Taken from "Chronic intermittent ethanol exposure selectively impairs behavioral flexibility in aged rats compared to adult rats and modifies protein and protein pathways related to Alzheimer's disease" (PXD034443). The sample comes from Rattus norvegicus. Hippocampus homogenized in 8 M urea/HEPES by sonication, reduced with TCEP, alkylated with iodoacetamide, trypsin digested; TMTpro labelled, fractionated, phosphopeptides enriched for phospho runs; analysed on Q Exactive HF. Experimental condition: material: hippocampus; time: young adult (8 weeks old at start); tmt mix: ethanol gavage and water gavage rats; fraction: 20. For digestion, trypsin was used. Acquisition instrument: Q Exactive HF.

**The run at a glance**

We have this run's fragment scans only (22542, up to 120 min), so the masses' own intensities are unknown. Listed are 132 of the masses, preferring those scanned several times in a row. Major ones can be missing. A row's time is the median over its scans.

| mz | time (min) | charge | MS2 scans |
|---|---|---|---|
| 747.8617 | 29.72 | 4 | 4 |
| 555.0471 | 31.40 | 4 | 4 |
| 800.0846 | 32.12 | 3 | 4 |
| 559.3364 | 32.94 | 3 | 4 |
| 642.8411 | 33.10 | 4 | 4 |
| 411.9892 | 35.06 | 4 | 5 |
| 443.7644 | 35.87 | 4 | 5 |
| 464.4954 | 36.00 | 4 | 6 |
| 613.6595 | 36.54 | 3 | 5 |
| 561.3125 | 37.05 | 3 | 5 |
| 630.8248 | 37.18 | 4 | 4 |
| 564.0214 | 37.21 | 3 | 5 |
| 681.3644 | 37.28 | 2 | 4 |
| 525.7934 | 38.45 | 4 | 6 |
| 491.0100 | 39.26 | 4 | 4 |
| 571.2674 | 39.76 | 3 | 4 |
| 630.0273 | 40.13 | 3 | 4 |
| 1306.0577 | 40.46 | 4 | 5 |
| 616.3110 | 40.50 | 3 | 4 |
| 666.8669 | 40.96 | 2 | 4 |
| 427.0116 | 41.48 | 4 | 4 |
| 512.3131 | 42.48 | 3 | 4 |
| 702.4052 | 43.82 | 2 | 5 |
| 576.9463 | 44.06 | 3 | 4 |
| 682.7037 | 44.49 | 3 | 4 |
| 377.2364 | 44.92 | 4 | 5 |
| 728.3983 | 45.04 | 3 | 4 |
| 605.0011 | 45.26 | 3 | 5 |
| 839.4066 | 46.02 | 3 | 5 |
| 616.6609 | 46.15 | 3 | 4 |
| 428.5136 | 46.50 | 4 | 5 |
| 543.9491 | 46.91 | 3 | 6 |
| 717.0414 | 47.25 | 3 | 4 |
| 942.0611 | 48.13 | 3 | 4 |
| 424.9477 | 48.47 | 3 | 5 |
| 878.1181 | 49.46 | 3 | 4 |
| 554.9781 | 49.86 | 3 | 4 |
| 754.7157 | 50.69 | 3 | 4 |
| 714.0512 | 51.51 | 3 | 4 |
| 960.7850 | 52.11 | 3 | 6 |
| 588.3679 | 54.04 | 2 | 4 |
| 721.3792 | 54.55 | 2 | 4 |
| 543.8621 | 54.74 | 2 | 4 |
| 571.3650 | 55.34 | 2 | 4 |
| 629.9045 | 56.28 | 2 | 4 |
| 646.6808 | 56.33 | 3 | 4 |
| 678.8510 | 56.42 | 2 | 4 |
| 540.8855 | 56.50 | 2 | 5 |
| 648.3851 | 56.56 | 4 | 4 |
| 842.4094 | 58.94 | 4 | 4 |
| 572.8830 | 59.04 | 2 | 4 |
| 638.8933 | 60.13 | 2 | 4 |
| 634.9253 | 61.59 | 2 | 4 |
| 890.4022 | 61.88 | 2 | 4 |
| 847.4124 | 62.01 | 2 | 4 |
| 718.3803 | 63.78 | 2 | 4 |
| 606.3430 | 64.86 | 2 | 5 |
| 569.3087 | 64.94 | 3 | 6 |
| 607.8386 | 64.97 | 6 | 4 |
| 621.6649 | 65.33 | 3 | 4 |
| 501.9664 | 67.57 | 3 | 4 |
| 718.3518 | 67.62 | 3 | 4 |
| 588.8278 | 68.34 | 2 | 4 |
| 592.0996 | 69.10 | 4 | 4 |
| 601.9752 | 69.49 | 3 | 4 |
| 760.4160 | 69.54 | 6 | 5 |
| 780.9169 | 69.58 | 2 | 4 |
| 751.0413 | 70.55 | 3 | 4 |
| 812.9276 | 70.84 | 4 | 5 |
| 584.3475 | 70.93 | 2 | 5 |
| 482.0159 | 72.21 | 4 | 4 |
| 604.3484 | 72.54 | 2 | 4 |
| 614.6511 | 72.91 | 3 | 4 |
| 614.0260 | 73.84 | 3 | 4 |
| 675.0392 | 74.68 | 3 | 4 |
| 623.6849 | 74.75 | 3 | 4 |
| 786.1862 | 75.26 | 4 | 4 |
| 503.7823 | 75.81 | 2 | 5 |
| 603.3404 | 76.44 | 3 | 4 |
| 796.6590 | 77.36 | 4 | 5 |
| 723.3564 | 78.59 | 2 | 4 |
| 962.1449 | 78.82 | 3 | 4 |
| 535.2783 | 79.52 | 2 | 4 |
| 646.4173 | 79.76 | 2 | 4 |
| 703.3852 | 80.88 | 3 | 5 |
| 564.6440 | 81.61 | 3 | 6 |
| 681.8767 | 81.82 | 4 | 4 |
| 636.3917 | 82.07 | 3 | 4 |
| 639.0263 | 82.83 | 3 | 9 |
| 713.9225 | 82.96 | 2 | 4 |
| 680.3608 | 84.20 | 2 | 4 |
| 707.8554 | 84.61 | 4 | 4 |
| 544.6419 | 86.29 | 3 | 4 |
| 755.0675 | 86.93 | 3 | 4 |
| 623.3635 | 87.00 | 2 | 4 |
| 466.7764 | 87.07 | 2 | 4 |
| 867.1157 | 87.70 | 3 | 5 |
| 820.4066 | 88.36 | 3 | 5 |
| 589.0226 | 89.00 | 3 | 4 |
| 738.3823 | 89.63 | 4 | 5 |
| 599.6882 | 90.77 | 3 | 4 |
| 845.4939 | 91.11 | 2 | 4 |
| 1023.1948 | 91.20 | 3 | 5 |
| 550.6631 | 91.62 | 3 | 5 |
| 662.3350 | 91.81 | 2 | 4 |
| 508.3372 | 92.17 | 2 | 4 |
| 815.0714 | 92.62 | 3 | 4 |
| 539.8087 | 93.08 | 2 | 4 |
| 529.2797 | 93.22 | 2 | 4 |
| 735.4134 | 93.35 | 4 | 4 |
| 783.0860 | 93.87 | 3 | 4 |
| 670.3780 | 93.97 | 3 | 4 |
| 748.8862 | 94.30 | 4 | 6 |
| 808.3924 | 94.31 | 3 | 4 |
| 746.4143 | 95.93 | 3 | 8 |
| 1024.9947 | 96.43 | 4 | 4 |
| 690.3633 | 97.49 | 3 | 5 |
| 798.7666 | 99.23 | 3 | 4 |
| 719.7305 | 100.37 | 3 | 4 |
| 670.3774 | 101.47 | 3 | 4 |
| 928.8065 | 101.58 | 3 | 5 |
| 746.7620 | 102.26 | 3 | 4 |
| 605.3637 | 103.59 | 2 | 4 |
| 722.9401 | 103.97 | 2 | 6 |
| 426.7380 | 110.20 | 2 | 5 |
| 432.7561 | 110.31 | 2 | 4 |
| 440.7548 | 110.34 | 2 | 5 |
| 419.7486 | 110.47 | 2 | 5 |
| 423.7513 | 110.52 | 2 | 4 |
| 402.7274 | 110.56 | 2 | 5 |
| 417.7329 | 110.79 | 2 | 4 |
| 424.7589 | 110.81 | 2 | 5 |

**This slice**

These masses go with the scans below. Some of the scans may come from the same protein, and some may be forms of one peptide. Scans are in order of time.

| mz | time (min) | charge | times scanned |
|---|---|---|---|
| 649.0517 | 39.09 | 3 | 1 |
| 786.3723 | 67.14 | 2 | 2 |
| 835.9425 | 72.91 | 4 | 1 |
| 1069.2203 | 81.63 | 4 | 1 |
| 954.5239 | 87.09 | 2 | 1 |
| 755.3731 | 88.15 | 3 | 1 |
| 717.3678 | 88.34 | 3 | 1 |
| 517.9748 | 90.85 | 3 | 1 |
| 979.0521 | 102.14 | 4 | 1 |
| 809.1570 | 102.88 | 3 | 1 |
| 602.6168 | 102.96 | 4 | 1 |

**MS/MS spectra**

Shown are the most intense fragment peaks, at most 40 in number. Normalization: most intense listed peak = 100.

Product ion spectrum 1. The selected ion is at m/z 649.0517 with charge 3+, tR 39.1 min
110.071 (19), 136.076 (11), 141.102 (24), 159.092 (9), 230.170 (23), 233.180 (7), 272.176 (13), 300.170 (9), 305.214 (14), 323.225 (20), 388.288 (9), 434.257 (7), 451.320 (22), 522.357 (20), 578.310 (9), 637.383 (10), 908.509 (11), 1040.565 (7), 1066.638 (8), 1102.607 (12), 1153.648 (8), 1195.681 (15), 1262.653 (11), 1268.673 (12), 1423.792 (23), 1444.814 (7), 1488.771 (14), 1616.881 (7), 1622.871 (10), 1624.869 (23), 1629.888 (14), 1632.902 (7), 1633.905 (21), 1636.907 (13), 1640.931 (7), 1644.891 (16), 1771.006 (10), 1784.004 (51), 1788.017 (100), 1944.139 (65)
Peak assignments: 451.320 -> y1; 522.357 -> y2; 637.383 -> y3; 434.257 -> b1; 1066.638 -> b4; 1195.681 -> b5; 1423.792 -> b7; 305.214 -> intact tag
Match: (+304.21)-EK(+304.21)AEEIDAK(+304.21) - near certain, 99%
Protein: V-type proton ATPase subunit E 1 (Atp6v1e1, Q6PCU2)

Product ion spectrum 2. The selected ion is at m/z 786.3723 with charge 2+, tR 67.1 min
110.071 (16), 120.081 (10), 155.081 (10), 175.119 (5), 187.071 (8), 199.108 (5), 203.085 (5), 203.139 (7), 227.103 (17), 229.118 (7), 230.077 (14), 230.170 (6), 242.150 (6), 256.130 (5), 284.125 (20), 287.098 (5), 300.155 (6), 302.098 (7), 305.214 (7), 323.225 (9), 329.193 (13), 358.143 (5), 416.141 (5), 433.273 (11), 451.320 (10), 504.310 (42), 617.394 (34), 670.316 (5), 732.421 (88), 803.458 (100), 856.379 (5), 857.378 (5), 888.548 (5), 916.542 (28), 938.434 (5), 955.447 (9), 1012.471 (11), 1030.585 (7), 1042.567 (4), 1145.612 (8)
Peak assignments: 203.139 -> y2; 670.316 -> b7; 856.379 -> b9; 955.447 -> b10; 1012.471 -> b11
Match: VAQGQGEGEVGPEMAL - very likely, 90%
Protein: NADH dehydrogenase [ubiquinone] 1 beta subcomplex subunit 7 (Ndufb7, D3ZLT1)

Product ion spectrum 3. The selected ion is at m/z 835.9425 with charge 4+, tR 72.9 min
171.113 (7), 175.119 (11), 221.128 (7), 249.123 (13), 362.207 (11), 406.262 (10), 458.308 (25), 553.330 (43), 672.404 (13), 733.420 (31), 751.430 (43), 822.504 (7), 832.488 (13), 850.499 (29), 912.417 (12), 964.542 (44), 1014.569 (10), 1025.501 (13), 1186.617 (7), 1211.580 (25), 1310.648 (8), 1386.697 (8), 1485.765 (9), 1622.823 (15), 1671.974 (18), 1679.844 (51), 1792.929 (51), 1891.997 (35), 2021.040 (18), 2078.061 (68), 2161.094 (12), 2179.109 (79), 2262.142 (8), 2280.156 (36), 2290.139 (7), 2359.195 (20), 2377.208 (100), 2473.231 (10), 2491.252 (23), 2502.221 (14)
Peak assignments: 175.119 -> y1; 458.308 -> y4; 672.404 -> y6; 1014.569 -> y9; 1186.617 -> y11; 1386.697 -> y13; 1485.765 -> y14; 1622.823 -> y15; 1679.844 -> y16; 1792.929 -> y17; 1891.997 -> y18; 2021.040 -> y19; 2078.061 -> y20; 2179.109 -> y21; 2280.156 -> y22; 2377.208 -> y23; 2491.252 -> y24; 406.262 -> b1; 553.330 -> b2; 751.430 -> b4; 850.499 -> b5; 964.542 -> b6; 2161.094 -> y21-H2O; 2262.142 -> y22-H2O; 2359.195 -> y23-H2O; 2473.231 -> y24-H2O; 733.420 -> b4-H2O; 832.488 -> b5-H2O; 822.504 -> a5; 171.113 -> internal-IG
Match: (+304.21)-TFPTVNPTTGEVIGHVAEGDRADVDLAVR - near certain, 99%
Protein: Aldehyde dehydrogenase X, mitochondrial (Aldh1b1, Q66HF8)

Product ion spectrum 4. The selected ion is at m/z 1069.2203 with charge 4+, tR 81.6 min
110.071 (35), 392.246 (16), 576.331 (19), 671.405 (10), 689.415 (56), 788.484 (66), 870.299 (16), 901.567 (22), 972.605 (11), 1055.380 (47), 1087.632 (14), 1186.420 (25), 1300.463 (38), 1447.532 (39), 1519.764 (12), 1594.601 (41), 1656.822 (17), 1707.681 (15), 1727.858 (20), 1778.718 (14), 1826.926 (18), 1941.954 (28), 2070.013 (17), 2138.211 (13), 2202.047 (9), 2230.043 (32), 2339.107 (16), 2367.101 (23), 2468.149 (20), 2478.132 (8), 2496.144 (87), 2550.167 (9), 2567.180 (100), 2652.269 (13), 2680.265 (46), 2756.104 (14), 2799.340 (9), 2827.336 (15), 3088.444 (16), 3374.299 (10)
Peak assignments: 870.299 -> y7; 1055.380 -> y9; 1186.420 -> y10; 1300.463 -> y11; 1447.532 -> y12; 1594.601 -> y13; 1707.681 -> y14; 1778.718 -> y15; 392.246 -> b1; 576.331 -> b3; 689.415 -> b4; 788.484 -> b5; 901.567 -> b6; 972.605 -> b7; 1087.632 -> b8; 1519.764 -> b12; 1656.822 -> b13; 1727.858 -> b14; 1826.926 -> b15; 1941.954 -> b16; 2070.013 -> b17; 2230.043 -> b18; 2367.101 -> b19; 2496.144 -> b20; 2567.180 -> b21; 2680.265 -> b22; 2827.336 -> b23; 3088.444 -> b25; 671.405 -> b4-H2O; 2478.132 -> b20-H2O; 2550.167 -> b21-NH3; 2202.047 -> a18; 2339.107 -> a19; 2468.149 -> a20; 2652.269 -> a22; 2799.340 -> a23; 110.071 -> imm. H
Match: (+304.21)-SPSIVLADADMDHAVDQC(+57.02)HEALFFNMGQC(+57.02)C(+57.02)C(+57.02)AGSR - near certain, 99%
Protein: Aldehyde dehydrogenase X, mitochondrial (Aldh1b1, Q66HF8)

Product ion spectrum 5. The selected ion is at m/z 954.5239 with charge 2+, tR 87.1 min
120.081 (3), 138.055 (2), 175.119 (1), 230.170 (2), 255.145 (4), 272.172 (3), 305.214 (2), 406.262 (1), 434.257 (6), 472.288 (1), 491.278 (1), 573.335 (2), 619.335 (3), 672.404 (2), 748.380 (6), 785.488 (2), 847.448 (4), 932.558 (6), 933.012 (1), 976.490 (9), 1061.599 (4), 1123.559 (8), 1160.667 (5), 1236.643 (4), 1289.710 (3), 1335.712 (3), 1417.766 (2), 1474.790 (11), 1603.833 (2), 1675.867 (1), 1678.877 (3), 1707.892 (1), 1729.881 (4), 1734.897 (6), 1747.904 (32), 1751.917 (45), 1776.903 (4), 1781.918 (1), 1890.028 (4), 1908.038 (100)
Peak assignments: 175.119 -> y1; 272.172 -> y2; 472.288 -> y4; 573.335 -> y5; 672.404 -> y6; 785.488 -> y7; 932.558 -> y8; 1061.599 -> y9; 1160.667 -> y10; 1289.710 -> y11; 1417.766 -> y12; 1474.790 -> y13; 434.257 -> b1; 491.278 -> b2; 619.335 -> b3; 748.380 -> b4; 847.448 -> b5; 976.490 -> b6; 1123.559 -> b7; 1236.643 -> b8; 1335.712 -> b9; 255.145 -> y2-NH3; 406.262 -> a1; 1908.038 -> p; 120.081 -> imm. F; 305.214 -> intact tag
Match: (+304.21)-EGQEVEFLVTSLPR - near certain, 99%
Protein: Laminin subunit beta-2 (Lamb2, P15800)

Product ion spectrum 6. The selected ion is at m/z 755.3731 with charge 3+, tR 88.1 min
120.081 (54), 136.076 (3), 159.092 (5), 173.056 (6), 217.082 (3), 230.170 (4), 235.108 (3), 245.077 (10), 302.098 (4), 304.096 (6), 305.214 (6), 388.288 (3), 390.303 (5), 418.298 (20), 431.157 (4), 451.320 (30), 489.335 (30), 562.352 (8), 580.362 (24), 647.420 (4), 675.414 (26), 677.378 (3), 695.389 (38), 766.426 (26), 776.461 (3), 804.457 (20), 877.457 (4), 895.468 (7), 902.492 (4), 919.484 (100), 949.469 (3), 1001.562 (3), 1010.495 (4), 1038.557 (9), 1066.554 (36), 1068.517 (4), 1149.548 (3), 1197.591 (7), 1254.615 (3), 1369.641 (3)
Peak assignments: 451.320 -> y1; 580.362 -> y2; 695.389 -> y3; 766.426 -> y4; 895.468 -> y5; 1010.495 -> y6; 418.298 -> b1; 489.335 -> b2; 675.414 -> b3; 804.457 -> b4; 919.484 -> b5; 1066.554 -> b6; 1197.591 -> b7; 1254.615 -> b8; 1369.641 -> b9; 562.352 -> y2-H2O; 677.378 -> y3-H2O; 877.457 -> y5-H2O; 390.303 -> a1; 647.420 -> a3; 776.461 -> a4; 1038.557 -> a6; 173.056 -> internal-GD; 217.082 -> internal-ED-CO; 245.077 -> internal-ED; 302.098 -> internal-GDE; 304.096 -> internal-MGD; 431.157 -> internal-WED; 120.081 -> imm. F; 159.092 -> imm. W; 305.214 -> intact tag
Match: (+304.21)-IAWEDFMGDEADEK(+304.21) - near certain, 99%
Protein: Claudin domain containing 1 (Cldnd1, G3V674)

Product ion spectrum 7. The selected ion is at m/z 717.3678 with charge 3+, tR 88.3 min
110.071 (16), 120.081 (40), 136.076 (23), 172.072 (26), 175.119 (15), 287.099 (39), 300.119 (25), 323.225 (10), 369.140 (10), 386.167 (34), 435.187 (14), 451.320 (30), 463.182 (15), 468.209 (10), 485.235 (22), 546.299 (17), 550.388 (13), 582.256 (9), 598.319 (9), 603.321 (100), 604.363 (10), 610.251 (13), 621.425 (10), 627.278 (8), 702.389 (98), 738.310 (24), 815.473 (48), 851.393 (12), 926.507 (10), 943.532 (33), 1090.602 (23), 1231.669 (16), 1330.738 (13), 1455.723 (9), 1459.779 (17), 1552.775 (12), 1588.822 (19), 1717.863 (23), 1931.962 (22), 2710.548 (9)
Peak assignments: 175.119 -> y1; 546.299 -> y5; 603.321 -> y6; 702.389 -> y7; 815.473 -> y8; 943.532 -> y9; 1090.602 -> y10; 1455.723 -> y13; 1552.775 -> y14; 172.072 -> b2; 287.099 -> b3; 386.167 -> b4; 485.235 -> b5; 598.319 -> b6; 926.507 -> y9-NH3; 369.140 -> b4-NH3; 468.209 -> b5-NH3; 300.119 -> internal-PSD; 463.182 -> internal-PSDY; 610.251 -> internal-PSDYF; 738.310 -> internal-PSDYFQ; 120.081 -> imm. F; 136.076 -> imm. Y
Match: NGDVVIPSDYFQIVGGSNLR - near certain, 99%
Protein: Netrin receptor DCC (Dcc, Q63155)

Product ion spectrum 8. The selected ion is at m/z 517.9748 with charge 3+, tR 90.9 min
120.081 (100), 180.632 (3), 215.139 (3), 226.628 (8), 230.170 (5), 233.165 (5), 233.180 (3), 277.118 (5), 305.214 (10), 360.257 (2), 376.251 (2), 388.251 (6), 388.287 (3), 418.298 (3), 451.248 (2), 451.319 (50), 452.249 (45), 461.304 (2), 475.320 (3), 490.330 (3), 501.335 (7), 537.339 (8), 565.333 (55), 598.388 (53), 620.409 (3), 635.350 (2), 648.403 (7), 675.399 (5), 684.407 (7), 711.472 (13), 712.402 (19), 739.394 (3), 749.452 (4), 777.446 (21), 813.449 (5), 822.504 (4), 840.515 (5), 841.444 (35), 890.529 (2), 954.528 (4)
Peak assignments: 451.319 -> y1; 598.388 -> y2; 711.472 -> y3; 840.515 -> y4; 452.249 -> b1; 565.333 -> b2; 712.402 -> b3; 841.444 -> b4; 954.528 -> b5; 822.504 -> y4-H2O; 501.335 -> b2-CH4SO; 648.403 -> b3-CH4SO; 777.446 -> b4-CH4SO; 890.529 -> b5-CH4SO; 537.339 -> a2; 684.407 -> a3; 813.449 -> a4; 277.118 -> internal-FE; 120.081 -> imm. F; 305.214 -> intact tag
Match: (+304.21)-M(+15.99)LFELFK(+304.21) - near certain, 99%
Protein: Protein-serine/threonine kinase (Pdk3, A6IPZ9) (or a close relative)

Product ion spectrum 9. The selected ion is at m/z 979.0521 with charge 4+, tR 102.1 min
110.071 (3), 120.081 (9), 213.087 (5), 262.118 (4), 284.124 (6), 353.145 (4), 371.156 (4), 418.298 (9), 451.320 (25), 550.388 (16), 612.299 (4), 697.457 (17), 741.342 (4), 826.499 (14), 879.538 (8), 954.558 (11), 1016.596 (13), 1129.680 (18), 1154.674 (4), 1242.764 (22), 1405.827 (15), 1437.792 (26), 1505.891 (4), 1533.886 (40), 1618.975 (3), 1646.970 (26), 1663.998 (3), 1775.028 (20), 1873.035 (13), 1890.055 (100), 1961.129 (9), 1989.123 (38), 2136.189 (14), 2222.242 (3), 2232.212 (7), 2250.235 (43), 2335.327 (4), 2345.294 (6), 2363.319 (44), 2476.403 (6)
Peak assignments: 451.320 -> y1; 550.388 -> y2; 697.457 -> y3; 826.499 -> y4; 954.558 -> y5; 1154.674 -> y7; 1437.792 -> y10; 418.298 -> b1; 879.538 -> b5; 1016.596 -> b6; 1129.680 -> b7; 1242.764 -> b8; 1405.827 -> b9; 1533.886 -> b10; 1646.970 -> b11; 1775.028 -> b12; 1890.055 -> b13; 1989.123 -> b14; 2136.189 -> b15; 2250.235 -> b16; 2363.319 -> b17; 2476.403 -> b18; 1873.035 -> b13-NH3; 2232.212 -> b16-H2O; 2345.294 -> b17-H2O; 1505.891 -> a10; 1618.975 -> a11; 1961.129 -> a14; 2222.242 -> a16; 2335.327 -> a17; 213.087 -> internal-PD; 262.118 -> internal-FN; 284.124 -> internal-PDA; 371.156 -> internal-PDAS; 612.299 -> internal-PDASLQ; 110.071 -> imm. H; 120.081 -> imm. F
Match: (+304.21)-LPINHHIIYQLQDVFNLLPDASLQEFVK(+304.21) - near certain, 99%
Protein: Proteasome 26S subunit, non-ATPase 7 (Psmd7, D4AEH3)

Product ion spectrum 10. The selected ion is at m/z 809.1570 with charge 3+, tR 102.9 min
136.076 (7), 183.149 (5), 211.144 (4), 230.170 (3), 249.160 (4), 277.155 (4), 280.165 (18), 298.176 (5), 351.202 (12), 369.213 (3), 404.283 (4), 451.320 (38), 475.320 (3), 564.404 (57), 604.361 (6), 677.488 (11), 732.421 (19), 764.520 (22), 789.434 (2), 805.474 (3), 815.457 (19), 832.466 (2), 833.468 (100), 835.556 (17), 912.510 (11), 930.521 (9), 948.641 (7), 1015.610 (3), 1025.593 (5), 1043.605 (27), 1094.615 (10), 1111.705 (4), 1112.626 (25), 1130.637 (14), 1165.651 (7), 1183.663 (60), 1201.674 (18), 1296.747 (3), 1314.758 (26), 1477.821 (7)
Peak assignments: 451.320 -> y1; 564.404 -> y2; 677.488 -> y3; 764.520 -> y4; 835.556 -> y5; 948.641 -> y6; 1111.705 -> y7; 404.283 -> b1; 475.320 -> b2; 604.361 -> b3; 732.421 -> b4; 833.468 -> b5; 930.521 -> b6; 1043.605 -> b7; 1130.637 -> b8; 1201.674 -> b9; 1314.758 -> b10; 1477.821 -> b11; 815.457 -> b5-H2O; 912.510 -> b6-H2O; 1025.593 -> b7-H2O; 1112.626 -> b8-H2O; 1183.663 -> b9-H2O; 1296.747 -> b10-H2O; 805.474 -> a5; 1015.610 -> a7; 183.149 -> internal-PL-CO; 211.144 -> internal-PL; 249.160 -> internal-LY-CO; 277.155 -> internal-LY; 280.165 -> internal-PLS-H2O; 298.176 -> internal-PLS; 369.213 -> internal-PLSA; 136.076 -> imm. Y
Match: (+304.21)-VAEQTPLSALYLASLIK(+304.21) - near certain, 99%
Protein: Aldehyde dehydrogenase X, mitochondrial (Aldh1b1, Q66HF8)

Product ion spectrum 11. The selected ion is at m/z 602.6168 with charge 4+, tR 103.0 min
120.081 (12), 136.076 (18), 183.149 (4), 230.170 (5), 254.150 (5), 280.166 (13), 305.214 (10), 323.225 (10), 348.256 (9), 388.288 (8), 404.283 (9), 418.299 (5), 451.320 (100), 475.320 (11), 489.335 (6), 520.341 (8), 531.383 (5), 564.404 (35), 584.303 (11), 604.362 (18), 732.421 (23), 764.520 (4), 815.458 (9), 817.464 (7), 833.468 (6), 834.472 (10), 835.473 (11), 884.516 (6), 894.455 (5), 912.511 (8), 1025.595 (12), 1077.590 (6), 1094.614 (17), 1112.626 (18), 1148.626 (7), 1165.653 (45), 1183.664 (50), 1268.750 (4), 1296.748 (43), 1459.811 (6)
Peak assignments: 451.320 -> y1; 564.404 -> y2; 764.520 -> y4; 404.283 -> b1; 475.320 -> b2; 604.362 -> b3; 732.421 -> b4; 833.468 -> b5; 1112.626 -> b8; 1183.664 -> b9; 1296.748 -> b10; 1459.811 -> b11; 815.458 -> b5-H2O; 912.511 -> b6-H2O; 1025.595 -> b7-H2O; 1094.614 -> b8-H2O; 1165.653 -> b9-H2O; 1268.750 -> a10; 254.150 -> internal-LS(-18.01)A; 280.166 -> internal-PLS(-18.01); 136.076 -> imm. Y; 305.214 -> intact tag
Match: (+304.21)-VAEQTPLS(-18.01)ALYLASLIK(+304.21) - long shot, 35%; or (+304.21)-VAEQT(-18.01)PLSALYLASLIK(+304.21) - long shot, 30%
Protein: Aldehyde dehydrogenase X, mitochondrial (Aldh1b1, Q66HF8), if the peptide is right

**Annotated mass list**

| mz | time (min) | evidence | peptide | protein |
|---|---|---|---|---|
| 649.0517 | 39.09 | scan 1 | (+304.21)-EK(+304.21)AEEIDAK(+304.21) | Atp6v1e1 |
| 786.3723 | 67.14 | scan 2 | VAQGQGEGEVGPEMAL | Ndufb7 |
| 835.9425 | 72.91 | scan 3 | (+304.21)-TFPTVNPTTGEVIGHVAEGDRADVDLAVR | Aldh1b1 |
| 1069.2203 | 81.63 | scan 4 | (+304.21)-SPSIVLADADMDHAVDQC(+57.02)HEALFFNMGQC(+57.02)C(+57.02)C(+57.02)AGSR | Aldh1b1 |
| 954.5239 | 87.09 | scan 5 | (+304.21)-EGQEVEFLVTSLPR | Lamb2 |
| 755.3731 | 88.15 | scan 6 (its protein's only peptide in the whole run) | (+304.21)-IAWEDFMGDEADEK(+304.21) | Cldnd1 (rests on one peptide) |
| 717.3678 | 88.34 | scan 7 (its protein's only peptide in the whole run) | NGDVVIPSDYFQIVGGSNLR | Dcc (rests on one peptide) |
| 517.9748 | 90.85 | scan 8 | (+304.21)-M(+15.99)LFELFK(+304.21) | Pdk3 (or a close relative) |
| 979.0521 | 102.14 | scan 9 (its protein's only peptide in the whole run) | (+304.21)-LPINHHIIYQLQDVFNLLPDASLQEFVK(+304.21) | Psmd7 (rests on one peptide) |
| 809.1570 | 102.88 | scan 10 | (+304.21)-VAEQTPLSALYLASLIK(+304.21) | Aldh1b1 |
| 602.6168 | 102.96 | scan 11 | (+304.21)-VAEQTPLS(-18.01)ALYLASLIK(+304.21) (only a guess) | Aldh1b1, if the peptide is right |

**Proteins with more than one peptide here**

- Scans 3, 4 and 10: 3 peptides of Aldehyde dehydrogenase X, mitochondrial (Aldh1b1, Q66HF8). These scans cover residues 55-83, 212-228 and 292-326 of its 519 residues. Scan 11 may belong here too.